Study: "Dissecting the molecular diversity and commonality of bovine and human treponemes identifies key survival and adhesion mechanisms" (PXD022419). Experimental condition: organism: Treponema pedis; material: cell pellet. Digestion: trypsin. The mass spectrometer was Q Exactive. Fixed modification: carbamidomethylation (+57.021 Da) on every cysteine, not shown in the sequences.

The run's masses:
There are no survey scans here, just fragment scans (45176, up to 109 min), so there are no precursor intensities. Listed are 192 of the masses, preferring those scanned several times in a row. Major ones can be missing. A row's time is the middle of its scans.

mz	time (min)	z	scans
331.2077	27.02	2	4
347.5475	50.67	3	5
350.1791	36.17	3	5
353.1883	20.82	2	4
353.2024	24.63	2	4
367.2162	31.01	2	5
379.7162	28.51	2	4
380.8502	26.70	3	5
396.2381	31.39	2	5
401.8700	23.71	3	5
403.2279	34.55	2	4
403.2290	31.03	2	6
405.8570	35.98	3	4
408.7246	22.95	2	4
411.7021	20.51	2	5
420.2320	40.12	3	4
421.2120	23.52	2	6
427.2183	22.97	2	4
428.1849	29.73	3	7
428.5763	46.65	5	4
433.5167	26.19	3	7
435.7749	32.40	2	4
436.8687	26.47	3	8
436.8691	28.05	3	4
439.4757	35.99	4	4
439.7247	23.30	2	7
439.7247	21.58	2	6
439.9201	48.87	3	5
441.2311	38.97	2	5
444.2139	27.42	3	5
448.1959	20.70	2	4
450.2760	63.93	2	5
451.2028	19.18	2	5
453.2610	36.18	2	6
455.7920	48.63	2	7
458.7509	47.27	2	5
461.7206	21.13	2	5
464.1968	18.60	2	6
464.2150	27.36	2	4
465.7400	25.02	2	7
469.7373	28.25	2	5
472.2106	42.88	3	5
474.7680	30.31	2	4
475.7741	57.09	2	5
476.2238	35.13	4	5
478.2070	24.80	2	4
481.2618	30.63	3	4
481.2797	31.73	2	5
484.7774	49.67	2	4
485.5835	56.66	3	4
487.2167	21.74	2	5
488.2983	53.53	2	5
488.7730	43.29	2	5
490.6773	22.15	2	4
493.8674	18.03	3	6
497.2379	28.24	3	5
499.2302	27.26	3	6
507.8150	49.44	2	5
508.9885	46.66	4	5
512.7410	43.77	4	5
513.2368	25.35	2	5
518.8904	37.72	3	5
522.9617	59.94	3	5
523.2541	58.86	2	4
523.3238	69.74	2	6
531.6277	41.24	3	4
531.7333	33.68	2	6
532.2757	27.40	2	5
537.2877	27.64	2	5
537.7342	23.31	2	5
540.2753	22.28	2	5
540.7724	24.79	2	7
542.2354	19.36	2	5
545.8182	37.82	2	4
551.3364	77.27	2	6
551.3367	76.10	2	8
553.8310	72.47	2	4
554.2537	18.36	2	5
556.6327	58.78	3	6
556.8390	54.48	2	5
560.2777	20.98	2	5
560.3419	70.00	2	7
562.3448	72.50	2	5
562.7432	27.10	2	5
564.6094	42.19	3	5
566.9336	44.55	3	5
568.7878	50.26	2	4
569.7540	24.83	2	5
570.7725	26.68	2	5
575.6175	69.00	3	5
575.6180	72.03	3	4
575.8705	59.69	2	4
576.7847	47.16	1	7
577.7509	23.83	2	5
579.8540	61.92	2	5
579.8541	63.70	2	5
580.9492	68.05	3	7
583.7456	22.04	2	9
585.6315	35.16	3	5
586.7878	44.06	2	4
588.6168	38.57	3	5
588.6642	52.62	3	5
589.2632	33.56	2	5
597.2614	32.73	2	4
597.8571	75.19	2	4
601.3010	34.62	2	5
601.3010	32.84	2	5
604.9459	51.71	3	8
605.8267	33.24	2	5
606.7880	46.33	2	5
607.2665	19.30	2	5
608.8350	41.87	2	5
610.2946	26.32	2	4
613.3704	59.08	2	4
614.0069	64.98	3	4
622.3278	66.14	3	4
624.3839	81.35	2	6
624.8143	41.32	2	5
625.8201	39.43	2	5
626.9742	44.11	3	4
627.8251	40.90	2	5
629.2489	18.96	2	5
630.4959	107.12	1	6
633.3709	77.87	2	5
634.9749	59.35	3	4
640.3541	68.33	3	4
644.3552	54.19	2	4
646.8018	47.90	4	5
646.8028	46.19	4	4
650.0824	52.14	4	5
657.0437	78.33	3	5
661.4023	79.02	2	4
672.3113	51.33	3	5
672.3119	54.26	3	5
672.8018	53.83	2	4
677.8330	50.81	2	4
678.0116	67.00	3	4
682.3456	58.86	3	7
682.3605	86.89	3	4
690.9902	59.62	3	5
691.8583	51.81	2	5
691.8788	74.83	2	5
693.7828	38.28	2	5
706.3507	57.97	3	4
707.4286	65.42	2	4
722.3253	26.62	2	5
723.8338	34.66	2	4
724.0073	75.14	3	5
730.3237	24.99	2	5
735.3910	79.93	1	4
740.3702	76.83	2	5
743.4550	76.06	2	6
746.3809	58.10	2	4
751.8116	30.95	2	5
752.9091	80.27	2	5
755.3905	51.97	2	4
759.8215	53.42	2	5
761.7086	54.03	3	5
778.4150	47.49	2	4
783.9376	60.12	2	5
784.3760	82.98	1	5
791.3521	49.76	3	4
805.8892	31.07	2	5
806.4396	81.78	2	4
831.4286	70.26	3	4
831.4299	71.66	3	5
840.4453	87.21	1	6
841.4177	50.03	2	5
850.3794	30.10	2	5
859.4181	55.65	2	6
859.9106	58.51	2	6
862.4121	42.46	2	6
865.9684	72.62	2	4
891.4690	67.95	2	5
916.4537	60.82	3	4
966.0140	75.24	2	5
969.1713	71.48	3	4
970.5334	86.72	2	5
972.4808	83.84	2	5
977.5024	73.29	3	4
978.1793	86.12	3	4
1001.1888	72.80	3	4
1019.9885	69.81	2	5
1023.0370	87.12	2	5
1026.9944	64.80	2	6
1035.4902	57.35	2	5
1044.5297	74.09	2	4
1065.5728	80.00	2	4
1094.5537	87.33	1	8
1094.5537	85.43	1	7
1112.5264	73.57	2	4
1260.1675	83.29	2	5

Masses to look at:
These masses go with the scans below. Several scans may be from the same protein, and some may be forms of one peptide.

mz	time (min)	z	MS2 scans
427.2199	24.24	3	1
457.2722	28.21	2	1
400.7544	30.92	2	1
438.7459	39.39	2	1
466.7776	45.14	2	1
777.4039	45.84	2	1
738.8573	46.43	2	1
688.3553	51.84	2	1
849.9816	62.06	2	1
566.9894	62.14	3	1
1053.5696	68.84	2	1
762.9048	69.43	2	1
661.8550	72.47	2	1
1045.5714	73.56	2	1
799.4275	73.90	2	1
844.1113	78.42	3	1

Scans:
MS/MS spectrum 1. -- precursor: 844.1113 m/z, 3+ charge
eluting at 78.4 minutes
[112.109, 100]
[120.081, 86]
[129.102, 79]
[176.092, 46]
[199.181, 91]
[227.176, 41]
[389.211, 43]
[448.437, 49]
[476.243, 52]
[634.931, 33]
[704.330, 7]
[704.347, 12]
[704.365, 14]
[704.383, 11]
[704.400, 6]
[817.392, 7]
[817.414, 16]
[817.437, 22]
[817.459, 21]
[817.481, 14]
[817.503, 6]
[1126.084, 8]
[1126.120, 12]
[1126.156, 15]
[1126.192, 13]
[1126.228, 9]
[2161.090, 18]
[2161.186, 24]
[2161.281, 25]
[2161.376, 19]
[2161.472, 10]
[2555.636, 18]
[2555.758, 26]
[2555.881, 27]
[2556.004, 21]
Peak assignments: {"y3 +QNK": 389.211, "y4 +S": 476.243, "y6 +DL": 704.347, "y7 +I": 817.437, "b2 +IL": 227.176, "y1-H2O": 129.102, "a2": 199.181}
Sequences that fit:
1) ILIDETGELLADTDTIIDLSQNK [weak]
From: HD-GYP domain-containing protein (TPE_1180, S5ZU33, Treponema pedis), if the peptide is right

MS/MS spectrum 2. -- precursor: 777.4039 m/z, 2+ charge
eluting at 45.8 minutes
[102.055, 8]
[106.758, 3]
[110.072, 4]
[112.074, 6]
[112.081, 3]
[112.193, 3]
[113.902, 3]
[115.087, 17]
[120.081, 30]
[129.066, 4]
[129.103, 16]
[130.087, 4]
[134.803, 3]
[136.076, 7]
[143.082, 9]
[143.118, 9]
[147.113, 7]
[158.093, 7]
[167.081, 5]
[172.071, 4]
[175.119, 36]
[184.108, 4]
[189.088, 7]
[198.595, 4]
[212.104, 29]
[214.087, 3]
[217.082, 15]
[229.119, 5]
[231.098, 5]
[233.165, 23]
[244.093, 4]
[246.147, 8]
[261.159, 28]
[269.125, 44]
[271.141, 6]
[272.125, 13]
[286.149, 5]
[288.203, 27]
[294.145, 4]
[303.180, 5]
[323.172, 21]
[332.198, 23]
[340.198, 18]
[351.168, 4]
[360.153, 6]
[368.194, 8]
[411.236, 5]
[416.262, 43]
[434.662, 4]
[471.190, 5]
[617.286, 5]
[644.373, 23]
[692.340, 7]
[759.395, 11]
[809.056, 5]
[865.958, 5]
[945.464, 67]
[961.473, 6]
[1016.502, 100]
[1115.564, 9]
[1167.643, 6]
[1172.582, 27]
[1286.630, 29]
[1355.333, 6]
Peak assignments: {"y1 +R": 175.119, "y3 +GA": 303.180, "y4 +L": 416.262, "y6 +ID": 644.373, "y7 +D": 759.395, "y9 +GE": 945.464, "y10 +A": 1016.502, "y11 +V": 1115.564, "y12 +G": 1172.582, "y13 +N": 1286.630, "y14(2+) +P": 692.340, "y1-NH3": 158.093, "y3-NH3": 286.149, "a2": 143.118, "internal AG": 129.066, "internal NG": 172.071, "internal PN-CO": 184.108, "internal PN": 212.104, "internal DI": 229.119, "internal PNG": 269.125, "internal NGV": 271.141, "internal PNGV": 368.194, "Imm-E": 102.055}
Sequences that fit:
1) GIPNGVAGEDIDLGAR [very strong]
From: HD-GYP domain-containing protein (TPE_1180, S5ZU33, Treponema pedis)

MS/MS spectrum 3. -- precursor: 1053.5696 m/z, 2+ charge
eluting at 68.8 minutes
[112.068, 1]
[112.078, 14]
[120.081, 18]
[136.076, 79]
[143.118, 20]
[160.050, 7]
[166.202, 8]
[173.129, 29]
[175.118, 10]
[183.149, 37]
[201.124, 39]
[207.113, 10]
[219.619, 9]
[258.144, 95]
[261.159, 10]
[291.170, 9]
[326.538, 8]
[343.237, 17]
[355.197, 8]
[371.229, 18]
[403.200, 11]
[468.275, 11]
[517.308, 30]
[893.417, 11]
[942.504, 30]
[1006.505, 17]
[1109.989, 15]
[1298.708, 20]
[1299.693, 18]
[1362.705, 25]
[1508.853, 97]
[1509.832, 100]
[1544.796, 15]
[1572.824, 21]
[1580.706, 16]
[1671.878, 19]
Peak assignments: {"y1 +R": 175.118, "y5": 517.308, "y8 +M(ox)ND": 893.417, "y9 +L": 1006.505, "y13": 1362.705, "y15 +PI": 1572.824, "b2 +SI": 201.124, "b3 +G": 258.144, "b4 +I": 371.229, "y9-CH4SO": 942.504, "y13-CH4SO": 1298.708, "y15-CH4SO": 1508.853, "a2": 173.129, "a4": 343.237, "internal PIGS": 355.197, "Imm-Y": 136.076}
Sequences that fit:
1) SIGIYPIGSLVLM(ox)NDASLAR [strong]
From: HD-GYP domain-containing protein (TPE_1180, S5ZU33, Treponema pedis)

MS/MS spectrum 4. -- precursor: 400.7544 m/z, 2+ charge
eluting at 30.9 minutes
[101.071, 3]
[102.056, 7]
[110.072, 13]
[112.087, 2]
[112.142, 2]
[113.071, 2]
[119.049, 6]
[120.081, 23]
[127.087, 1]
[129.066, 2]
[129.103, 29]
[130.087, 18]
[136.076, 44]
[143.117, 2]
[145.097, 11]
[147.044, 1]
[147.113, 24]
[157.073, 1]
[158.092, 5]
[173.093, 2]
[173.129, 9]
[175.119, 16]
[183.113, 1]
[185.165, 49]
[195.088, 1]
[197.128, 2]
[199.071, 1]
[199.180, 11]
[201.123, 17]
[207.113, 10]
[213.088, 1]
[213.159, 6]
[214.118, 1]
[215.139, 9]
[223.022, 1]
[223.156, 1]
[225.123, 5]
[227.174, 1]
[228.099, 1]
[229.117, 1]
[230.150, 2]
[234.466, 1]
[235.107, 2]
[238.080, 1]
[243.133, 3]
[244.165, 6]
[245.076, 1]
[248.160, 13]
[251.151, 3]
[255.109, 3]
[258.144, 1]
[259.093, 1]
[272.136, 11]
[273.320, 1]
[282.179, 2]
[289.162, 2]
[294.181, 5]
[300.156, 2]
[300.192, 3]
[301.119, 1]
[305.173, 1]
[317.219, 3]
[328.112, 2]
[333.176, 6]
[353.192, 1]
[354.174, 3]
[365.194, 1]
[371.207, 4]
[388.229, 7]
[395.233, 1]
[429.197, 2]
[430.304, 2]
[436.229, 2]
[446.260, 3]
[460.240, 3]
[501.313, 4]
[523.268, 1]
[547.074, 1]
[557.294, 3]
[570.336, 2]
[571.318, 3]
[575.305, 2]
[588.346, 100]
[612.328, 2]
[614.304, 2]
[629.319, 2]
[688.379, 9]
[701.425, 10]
Peak assignments: {"y1 +R": 175.119, "y2 +N": 289.162, "y3 +V": 388.229, "y4 +L": 501.313, "y5 +S": 588.346, "y6 +I": 701.425, "b2 +VI": 213.159, "b3 +S": 300.192, "y1-NH3": 158.092, "y2-NH3": 272.136, "y3-NH3": 371.207, "y5-H2O": 570.336, "y5-NH3": 571.318, "b3-H2O": 282.179, "a2": 185.165, "Imm-R-NH3": 112.087}
Sequences that fit:
1) VISLVNR [very strong]
From: (R)-hydroxyglutaryl-CoA dehydratase activator (hgdC, S6A7Z2, Treponema pedis)

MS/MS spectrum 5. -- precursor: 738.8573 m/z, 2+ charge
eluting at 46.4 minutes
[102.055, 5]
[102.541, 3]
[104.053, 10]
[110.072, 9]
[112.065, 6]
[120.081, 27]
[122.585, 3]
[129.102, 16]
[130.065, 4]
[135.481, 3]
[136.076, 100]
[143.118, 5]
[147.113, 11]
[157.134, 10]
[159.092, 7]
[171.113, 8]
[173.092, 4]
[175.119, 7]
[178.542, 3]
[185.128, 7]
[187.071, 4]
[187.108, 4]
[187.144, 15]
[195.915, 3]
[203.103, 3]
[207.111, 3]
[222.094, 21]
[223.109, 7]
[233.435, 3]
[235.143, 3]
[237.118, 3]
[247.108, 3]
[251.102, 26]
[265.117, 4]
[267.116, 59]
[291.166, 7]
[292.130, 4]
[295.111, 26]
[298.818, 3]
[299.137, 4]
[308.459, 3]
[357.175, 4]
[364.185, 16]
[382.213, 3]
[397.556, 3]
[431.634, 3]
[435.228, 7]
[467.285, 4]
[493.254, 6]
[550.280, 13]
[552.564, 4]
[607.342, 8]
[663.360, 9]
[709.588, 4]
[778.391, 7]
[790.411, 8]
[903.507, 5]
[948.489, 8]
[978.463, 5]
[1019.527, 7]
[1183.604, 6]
Peak assignments: {"y1 +K": 147.113, "y5": 493.254, "y6 +G": 550.280, "y7 +I": 663.360, "y8 +D": 778.391, "y10 +GI": 948.489, "y11 +A": 1019.527, "b2 +MY": 295.111, "y1-H2O": 129.102, "a2": 267.116, "internal GI-CO": 143.118, "internal GI": 171.113, "internal TA": 173.092, "internal AGID": 357.175, "Imm-M": 104.053, "Imm-Y": 136.076}
Sequences that fit:
1) MYYAGIDIGSTASK [very strong]
From: (R)-hydroxyglutaryl-CoA dehydratase activator (hgdC, S6A7Z2, Treponema pedis)

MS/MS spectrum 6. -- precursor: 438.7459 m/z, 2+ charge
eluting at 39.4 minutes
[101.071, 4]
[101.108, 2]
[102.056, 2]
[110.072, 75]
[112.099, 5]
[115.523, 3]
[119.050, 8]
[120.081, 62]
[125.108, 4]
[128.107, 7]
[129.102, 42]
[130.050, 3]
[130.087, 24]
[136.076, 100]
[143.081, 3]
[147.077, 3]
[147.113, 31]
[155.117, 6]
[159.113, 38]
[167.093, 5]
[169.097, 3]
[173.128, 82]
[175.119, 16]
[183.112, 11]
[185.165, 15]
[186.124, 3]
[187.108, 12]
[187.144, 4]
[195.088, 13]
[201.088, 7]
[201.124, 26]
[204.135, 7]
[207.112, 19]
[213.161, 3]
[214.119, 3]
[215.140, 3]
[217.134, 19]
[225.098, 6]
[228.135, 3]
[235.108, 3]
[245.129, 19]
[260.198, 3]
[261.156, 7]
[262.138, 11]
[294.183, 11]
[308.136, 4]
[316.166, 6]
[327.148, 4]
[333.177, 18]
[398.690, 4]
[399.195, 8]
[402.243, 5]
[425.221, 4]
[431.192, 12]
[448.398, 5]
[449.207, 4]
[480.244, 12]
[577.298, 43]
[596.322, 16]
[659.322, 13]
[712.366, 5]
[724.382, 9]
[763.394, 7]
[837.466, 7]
Peak assignments: {"y1 +K": 147.113, "y2 +D": 262.138, "y3 +A": 333.177, "y4 +F": 480.244, "y5 +P": 577.298, "y7 +SV": 763.394, "b2 +IS": 201.124, "y1-H2O": 129.102, "y1-NH3": 130.087, "b2-H2O": 183.112, "b7-H2O": 712.366, "a2": 173.128, "internal PFA": 316.166, "internal PFAD": 431.192, "Imm-K": 101.108, "Imm-F": 120.081}
Sequences that fit:
1) ISVPFADK [very strong]
From: (R)-hydroxyglutaryl-CoA dehydratase activator (hgdC, S6A7Z2, Treponema pedis)

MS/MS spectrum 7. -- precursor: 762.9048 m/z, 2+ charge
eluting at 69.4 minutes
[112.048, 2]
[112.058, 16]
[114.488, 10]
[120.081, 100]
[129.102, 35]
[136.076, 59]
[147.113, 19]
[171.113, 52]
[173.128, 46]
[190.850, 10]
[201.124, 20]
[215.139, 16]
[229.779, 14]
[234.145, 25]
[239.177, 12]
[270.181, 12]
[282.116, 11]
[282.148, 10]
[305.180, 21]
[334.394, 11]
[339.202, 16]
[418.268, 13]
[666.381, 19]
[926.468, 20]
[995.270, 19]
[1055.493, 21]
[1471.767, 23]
Peak assignments: {"y1 +K": 147.113, "y2 +S": 234.145, "y3 +A": 305.180, "y4 +L": 418.268, "y6 +FT": 666.381, "y8 +EM": 926.468, "b2 +LG": 171.113, "b3 +V": 270.181, "y1-H2O": 129.102, "b4-H2O": 339.202, "internal SL-CO": 173.128, "internal SL": 201.124, "internal TL": 215.139, "Imm-F": 120.081}
Sequences that fit:
1) LGVSLEEMFTLASK [very strong]
From: (R)-hydroxyglutaryl-CoA dehydratase activator (hgdC, S6A7Z2, Treponema pedis)

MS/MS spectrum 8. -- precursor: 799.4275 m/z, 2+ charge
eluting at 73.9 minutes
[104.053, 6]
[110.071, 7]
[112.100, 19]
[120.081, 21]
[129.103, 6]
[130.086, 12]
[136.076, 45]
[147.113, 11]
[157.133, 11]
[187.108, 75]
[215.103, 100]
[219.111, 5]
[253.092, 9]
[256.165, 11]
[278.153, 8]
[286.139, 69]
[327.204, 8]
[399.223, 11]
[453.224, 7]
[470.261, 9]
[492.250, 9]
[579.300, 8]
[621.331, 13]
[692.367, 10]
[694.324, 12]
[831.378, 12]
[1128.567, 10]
Peak assignments: {"y1 +K": 147.113, "y2 +M": 278.153, "y5 +IGM": 579.300, "y6 +D": 694.324, "y7 +H": 831.378, "b2 +DV": 215.103, "b3 +A": 286.139, "b4 +I": 399.223, "b5 +A": 470.261, "y1-H2O": 129.103, "y1-NH3": 130.086, "a2": 187.108, "internal HD": 253.092, "internal AIA": 256.165, "internal AIAA": 327.204, "Imm-M": 104.053, "Imm-H": 110.071}
Sequences that fit:
1) DVAIAAILHDIGMMK [very strong]
From: HD-GYP domain-containing protein (TPE_1180, S5ZU33, Treponema pedis)

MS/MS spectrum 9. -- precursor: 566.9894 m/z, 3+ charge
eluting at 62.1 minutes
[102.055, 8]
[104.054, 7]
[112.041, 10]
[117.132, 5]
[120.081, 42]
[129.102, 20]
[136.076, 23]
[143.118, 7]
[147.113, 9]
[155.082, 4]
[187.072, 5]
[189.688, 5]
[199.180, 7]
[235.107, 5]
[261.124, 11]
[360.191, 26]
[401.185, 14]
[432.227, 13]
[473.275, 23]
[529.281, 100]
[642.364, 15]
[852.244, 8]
Peak assignments: {"y1 +K": 147.113, "y4 +PGM": 432.227, "y5 +P": 529.281, "y6 +I": 642.364, "b4": 473.275, "y1-H2O": 129.102, "y2-NH3": 261.124, "internal PG": 155.082, "internal GE": 187.072, "internal PYV": 360.191, "Imm-E": 102.055, "Imm-M": 104.054, "Imm-Y": 136.076}
Sequences that fit:
1) IPYVITAGEIIPPGMK [strong]
From: HD-GYP domain-containing protein (TPE_1180, S5ZU33, Treponema pedis)

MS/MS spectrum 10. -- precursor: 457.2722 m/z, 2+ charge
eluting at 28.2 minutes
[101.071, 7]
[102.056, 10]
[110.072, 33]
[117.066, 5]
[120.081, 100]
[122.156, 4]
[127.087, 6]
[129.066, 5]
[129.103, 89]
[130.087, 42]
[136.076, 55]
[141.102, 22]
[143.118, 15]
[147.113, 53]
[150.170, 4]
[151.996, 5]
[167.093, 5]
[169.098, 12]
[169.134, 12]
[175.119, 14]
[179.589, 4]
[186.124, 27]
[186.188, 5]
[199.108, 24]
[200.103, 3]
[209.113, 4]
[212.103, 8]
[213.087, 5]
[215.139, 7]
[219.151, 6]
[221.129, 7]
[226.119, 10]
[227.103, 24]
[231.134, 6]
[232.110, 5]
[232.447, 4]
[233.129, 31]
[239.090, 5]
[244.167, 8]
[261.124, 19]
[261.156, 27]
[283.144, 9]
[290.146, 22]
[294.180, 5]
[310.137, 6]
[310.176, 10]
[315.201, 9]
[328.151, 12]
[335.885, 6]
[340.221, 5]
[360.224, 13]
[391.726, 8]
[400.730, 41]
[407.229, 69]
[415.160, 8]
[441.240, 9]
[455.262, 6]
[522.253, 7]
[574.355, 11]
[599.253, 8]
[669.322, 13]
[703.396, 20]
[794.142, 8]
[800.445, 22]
Peak assignments: {"y1 +K": 147.113, "y2 +N": 261.156, "y3 +V": 360.224, "y5 +TI": 574.355, "y6 +E": 703.396, "y7 +P": 800.445, "y7(2+)": 400.730, "b4": 441.240, "y1-H2O": 129.103, "y1-NH3": 130.087, "y7-H2O(2+)": 391.726, "internal PET-H2O": 310.137, "internal PET": 328.151, "Imm-E": 102.056}
Sequences that fit:
1) IPETIVNK [very strong]
From: HD-GYP domain-containing protein (TPE_1180, S5ZU33, Treponema pedis)

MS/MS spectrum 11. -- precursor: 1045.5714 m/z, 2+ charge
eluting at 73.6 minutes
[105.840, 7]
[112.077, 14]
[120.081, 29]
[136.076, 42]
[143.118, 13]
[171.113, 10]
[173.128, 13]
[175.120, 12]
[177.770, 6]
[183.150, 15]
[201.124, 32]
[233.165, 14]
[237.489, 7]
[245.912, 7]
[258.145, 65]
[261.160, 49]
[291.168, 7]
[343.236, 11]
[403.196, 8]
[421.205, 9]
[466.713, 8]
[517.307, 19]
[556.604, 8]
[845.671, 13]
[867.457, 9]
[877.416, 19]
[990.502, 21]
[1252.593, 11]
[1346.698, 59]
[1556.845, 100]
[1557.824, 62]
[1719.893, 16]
Compared with scan 3, this peptide measures about 16.00 Da lighter. The peaks in common include that scan's b2, b3, y1 and y5. Moved by the same mass: scan 3's y8 to 877.416, y9 to 990.502, y13 to 1346.698, y15 to 1556.845.
Peak assignments: {"y1 +R": 175.120, "y5": 517.307, "y8 +MND": 877.416, "y9 +L": 990.502, "y13": 1346.698, "y15 +PI": 1556.845, "y16 +Y": 1719.893, "b2 +SI": 201.124, "b3 +G": 258.145, "a2": 173.128, "internal IG-CO": 143.118, "internal IG": 171.113, "Imm-Y": 136.076}
Sequences that fit:
1) SIGIYPIGSLVLMNDASLAR [strong]
From: HD-GYP domain-containing protein (TPE_1180, S5ZU33, Treponema pedis)

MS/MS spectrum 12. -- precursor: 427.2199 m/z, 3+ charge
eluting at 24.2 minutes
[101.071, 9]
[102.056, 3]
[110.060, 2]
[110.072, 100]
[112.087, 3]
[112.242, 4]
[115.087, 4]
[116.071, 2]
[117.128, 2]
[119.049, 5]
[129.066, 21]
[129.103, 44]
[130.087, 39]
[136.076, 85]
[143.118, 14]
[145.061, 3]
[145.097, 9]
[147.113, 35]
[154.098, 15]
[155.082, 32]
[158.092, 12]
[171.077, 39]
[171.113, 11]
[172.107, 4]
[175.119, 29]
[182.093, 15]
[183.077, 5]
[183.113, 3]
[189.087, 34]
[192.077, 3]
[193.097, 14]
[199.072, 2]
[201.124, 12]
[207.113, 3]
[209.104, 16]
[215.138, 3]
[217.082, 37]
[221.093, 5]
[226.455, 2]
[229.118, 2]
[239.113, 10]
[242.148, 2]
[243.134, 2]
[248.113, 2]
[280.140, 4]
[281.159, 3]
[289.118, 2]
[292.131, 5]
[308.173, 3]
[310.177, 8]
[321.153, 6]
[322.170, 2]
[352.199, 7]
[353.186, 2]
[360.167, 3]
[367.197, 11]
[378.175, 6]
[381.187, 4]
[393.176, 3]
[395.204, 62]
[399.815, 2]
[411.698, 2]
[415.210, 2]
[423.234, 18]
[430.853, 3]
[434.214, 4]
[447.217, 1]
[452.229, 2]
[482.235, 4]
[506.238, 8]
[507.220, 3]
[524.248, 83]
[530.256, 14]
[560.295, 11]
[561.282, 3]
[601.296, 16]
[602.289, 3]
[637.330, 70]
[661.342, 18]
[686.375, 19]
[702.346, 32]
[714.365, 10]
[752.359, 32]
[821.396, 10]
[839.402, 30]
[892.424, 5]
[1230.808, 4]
Peak assignments: {"y1 +K": 147.113, "y2 +Y": 310.177, "y3 +G": 367.197, "y4 +Y": 530.256, "y5 +A": 601.296, "y6 +T": 702.346, "y7 +H": 839.402, "y1-H2O": 129.103, "y1-NH3": 130.087, "y7-H2O": 821.396, "y7-NH3(2+)": 411.698, "y8-H2O": 892.424, "y8-NH3(2+)": 447.217, "y9-H2O(2+)": 482.235, "b2-H2O": 182.093, "b2-NH3": 183.077, "b3-H2O": 281.159, "b4-H2O": 352.199, "b4-NH3": 353.186, "b5-H2O": 423.234, "b6-H2O": 560.295, "b6-NH3": 561.282, "b7-H2O": 661.342, "a1": 101.071, "a2": 172.107, "internal AVA": 242.148, "internal AAH": 280.140, "internal AYG": 292.131, "internal AAHT": 381.187, "internal TAYG": 393.176, "Imm-H": 110.072, "Imm-Y": 136.076}
Sequences that fit:
1) QAVAAHTAYGYK [very strong]
From: HD-GYP domain-containing protein (TPE_1180, S5ZU33, Treponema pedis)
Probably co-isolated: TDLEGYR, 2+, precursor 427.21. Ions: y1 175.119, b2 217.082, y3 395.204, y4 524.248, y5 637.330, y6 752.359

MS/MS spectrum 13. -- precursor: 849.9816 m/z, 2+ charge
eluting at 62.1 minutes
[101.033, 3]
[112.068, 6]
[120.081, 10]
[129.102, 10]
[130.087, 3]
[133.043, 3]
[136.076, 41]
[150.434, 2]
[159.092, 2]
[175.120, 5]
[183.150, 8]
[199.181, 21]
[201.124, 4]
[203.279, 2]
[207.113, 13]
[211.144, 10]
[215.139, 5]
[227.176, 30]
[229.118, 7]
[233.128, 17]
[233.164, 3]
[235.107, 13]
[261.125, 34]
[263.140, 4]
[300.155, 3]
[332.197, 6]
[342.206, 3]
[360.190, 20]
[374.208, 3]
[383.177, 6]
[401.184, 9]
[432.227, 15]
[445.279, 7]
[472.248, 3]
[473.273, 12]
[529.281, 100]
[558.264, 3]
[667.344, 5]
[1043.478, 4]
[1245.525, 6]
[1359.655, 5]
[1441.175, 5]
Same neutral mass as scan 9, at another charge and at about the same time. The peaks in common include that scan's b4, y4 and y5.
Peak assignments: {"y4": 432.227, "y5 +P": 529.281, "b2 +IP": 211.144, "b3 +Y": 374.208, "b4 +V": 473.273, "y1-H2O": 129.102, "y1-NH3": 130.087, "y2-NH3": 261.125, "a2": 183.150, "a4": 445.279, "internal II-CO": 199.181, "internal IT": 215.139, "internal II": 227.176, "internal YV": 263.140, "internal GEI": 300.155, "internal PYV": 360.190, "internal PPGM": 383.177, "Imm-Y": 136.076}
Sequences that fit:
1) IPYVITAGEIIPPGMK [moderate]
From: HD-GYP domain-containing protein (TPE_1180, S5ZU33, Treponema pedis), if the peptide is right

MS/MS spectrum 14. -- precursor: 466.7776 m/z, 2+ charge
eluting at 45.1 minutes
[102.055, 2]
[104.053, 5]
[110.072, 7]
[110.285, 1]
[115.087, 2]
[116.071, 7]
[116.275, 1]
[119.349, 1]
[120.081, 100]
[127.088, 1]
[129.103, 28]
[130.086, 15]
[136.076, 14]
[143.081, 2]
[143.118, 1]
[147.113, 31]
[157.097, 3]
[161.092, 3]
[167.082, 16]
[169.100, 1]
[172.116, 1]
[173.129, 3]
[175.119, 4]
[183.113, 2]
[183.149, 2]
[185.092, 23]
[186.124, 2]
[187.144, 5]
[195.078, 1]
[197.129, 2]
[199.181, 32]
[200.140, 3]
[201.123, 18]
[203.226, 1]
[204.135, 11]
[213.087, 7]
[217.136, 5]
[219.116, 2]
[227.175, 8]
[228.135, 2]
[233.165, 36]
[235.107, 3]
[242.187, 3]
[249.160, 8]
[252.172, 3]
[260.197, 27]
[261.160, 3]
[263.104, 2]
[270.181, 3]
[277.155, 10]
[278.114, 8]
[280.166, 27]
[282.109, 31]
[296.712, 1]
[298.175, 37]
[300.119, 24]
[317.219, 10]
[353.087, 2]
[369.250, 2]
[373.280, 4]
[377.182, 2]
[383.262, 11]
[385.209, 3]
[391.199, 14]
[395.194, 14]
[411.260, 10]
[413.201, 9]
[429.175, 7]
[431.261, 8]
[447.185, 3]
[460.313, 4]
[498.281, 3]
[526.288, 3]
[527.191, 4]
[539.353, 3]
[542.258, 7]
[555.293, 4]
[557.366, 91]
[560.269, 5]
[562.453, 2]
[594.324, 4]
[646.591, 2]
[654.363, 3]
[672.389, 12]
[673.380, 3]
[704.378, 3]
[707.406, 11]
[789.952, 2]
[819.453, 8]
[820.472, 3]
Peak assignments: {"y1 +K": 147.113, "y2 +I": 260.197, "y3 +I": 373.280, "y4 +S": 460.313, "y5 +P": 557.366, "y6 +D": 672.389, "y7 +F": 819.453, "b2 +IF": 261.160, "b5 +DPS": 560.269, "y1-H2O": 129.103, "y1-NH3": 130.086, "y2-H2O": 242.187, "y5-H2O": 539.353, "y5-H2O(2+)": 270.181, "b5-H2O": 542.258, "a2": 233.165, "internal PSI-H2O": 280.166, "internal DPS-H2O": 282.109, "internal PSI": 298.175, "internal DPS": 300.119, "internal PSII": 411.260, "internal DPSI": 413.201, "internal FDPS": 447.185, "Imm-F": 120.081}
Sequences that fit:
1) IFDPSIIK [very strong]
From: HD-GYP domain-containing protein (TPE_1180, S5ZU33, Treponema pedis)

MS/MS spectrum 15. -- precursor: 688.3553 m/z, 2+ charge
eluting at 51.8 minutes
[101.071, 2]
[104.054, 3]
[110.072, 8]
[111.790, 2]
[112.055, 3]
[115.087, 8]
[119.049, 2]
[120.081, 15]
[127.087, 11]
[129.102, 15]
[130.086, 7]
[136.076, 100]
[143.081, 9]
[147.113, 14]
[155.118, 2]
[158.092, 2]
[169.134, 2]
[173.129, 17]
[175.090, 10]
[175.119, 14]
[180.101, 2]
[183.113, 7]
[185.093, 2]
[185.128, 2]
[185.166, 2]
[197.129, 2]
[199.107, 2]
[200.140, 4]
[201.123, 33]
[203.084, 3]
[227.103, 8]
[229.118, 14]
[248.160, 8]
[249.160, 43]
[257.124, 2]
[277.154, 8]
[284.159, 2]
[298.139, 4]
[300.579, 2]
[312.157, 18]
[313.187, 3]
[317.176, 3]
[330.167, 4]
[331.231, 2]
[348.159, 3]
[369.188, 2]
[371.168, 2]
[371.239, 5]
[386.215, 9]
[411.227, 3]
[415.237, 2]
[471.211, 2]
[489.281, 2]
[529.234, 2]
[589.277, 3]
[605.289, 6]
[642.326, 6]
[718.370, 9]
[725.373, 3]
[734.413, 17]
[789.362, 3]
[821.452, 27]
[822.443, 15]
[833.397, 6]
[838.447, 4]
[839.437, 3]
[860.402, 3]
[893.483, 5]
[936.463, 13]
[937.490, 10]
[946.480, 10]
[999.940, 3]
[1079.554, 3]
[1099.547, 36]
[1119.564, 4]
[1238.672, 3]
Peak assignments: {"y1 +K": 147.113, "y2 +T": 248.160, "y6": 605.289, "y7 +I": 718.370, "y8 +D": 833.397, "y9 +I": 946.480, "b2 +DL": 229.118, "b3 +T": 330.167, "y1-H2O": 129.102, "y1-NH3": 130.086, "b3-H2O": 312.157, "b4-H2O": 411.227, "a2": 201.123, "Imm-Q": 101.071}
Sequences that fit:
1) DLTVIDIGGQDTK isolated at M+1 [strong]
From: (R)-hydroxyglutaryl-CoA dehydratase activator (hgdC, S6A7Z2, Treponema pedis)

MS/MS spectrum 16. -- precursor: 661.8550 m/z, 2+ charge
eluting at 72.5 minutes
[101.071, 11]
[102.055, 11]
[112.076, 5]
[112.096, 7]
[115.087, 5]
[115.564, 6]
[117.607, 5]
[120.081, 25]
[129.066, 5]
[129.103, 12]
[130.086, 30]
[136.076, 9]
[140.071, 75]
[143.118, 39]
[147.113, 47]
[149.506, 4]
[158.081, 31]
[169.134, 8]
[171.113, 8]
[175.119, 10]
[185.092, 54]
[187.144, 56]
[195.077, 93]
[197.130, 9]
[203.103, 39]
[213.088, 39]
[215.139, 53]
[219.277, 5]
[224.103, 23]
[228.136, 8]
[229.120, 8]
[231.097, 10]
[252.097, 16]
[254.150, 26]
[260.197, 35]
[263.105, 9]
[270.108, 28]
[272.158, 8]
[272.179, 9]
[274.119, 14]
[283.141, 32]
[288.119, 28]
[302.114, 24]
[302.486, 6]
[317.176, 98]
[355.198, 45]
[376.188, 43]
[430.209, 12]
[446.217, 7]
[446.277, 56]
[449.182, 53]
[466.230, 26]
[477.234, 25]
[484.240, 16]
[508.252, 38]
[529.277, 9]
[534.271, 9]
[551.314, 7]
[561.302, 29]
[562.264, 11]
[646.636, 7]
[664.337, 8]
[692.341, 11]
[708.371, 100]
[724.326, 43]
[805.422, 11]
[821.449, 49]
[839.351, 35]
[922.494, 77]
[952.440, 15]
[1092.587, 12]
Peak assignments: {"y1 +K": 147.113, "y2 +I": 260.197, "y3 +W": 446.277, "y4 +D": 561.302, "y5 +F": 708.371, "y6 +I": 821.449, "y7 +T": 922.494, "b2 +ET": 231.097, "b3 +G": 288.119, "y1-H2O": 129.103, "y1-NH3": 130.086, "b2-H2O": 213.088, "b3-H2O": 270.108, "b5-H2O": 484.240, "a1": 102.055, "a2": 203.103, "internal TGL-H2O": 254.150, "internal TGL": 272.158, "internal IFD": 376.188, "internal FDW": 449.182, "internal TIFD": 477.234, "internal IFDW": 562.264, "Imm-F": 120.081}
Sequences that fit:
1) ETGLTIFDWIK [very strong]
From: (R)-hydroxyglutaryl-CoA dehydratase activator (hgdC, S6A7Z2, Treponema pedis)
Probably co-isolated: YPGQFVIVQIDTDFGER, 3+, precursor 662.00. Ions: y1 175.119, y4 508.252, b6 692.341, y6 724.326, b7 805.422, y7 839.351, y8 952.440

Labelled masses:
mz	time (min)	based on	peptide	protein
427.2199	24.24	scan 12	QAVAAHTAYGYK	HD-GYP domain-containing protein (S5ZU33)
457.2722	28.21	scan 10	IPETIVNK	HD-GYP domain-containing protein (S5ZU33)
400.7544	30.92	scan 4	VISLVNR	hgdC
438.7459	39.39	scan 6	ISVPFADK	hgdC
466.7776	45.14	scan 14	IFDPSIIK	HD-GYP domain-containing protein (S5ZU33)
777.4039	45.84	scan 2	GIPNGVAGEDIDLGAR	HD-GYP domain-containing protein (S5ZU33)
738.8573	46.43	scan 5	MYYAGIDIGSTASK	hgdC
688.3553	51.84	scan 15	DLTVIDIGGQDTK isolated at M+1	hgdC
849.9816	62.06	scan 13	IPYVITAGEIIPPGMK (uncertain)	HD-GYP domain-containing protein (S5ZU33), if the peptide is right
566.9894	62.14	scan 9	IPYVITAGEIIPPGMK	HD-GYP domain-containing protein (S5ZU33)
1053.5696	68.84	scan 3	SIGIYPIGSLVLM(ox)NDASLAR	HD-GYP domain-containing protein (S5ZU33)
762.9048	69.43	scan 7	LGVSLEEMFTLASK	hgdC
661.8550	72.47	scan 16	ETGLTIFDWIK	hgdC
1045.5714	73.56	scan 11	SIGIYPIGSLVLMNDASLAR	HD-GYP domain-containing protein (S5ZU33)
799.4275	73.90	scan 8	DVAIAAILHDIGMMK	HD-GYP domain-containing protein (S5ZU33)
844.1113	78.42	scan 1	ILIDETGELLADTDTIIDLSQNK (uncertain)	HD-GYP domain-containing protein (S5ZU33), if the peptide is right

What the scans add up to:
- Scans 2, 3, 8, 9, 10, 11, 12 and 14: 7 peptides of HD-GYP domain-containing protein (TPE_1180, S5ZU33, Treponema pedis). These scans cover residues 49-64, 234-256, 266-277, 304-319, 356-363 and 368-387 of its 441 residues. Scans 1 and 13 may belong here too.
- Scans 4, 5, 6, 7, 15 and 16: 6 peptides of (R)-hydroxyglutaryl-CoA dehydratase activator (hgdC, S6A7Z2, Treponema pedis). These scans cover residues 1-14, 39-49, 67-74, 93-105, 138-151 and 194-200 of its 250 residues.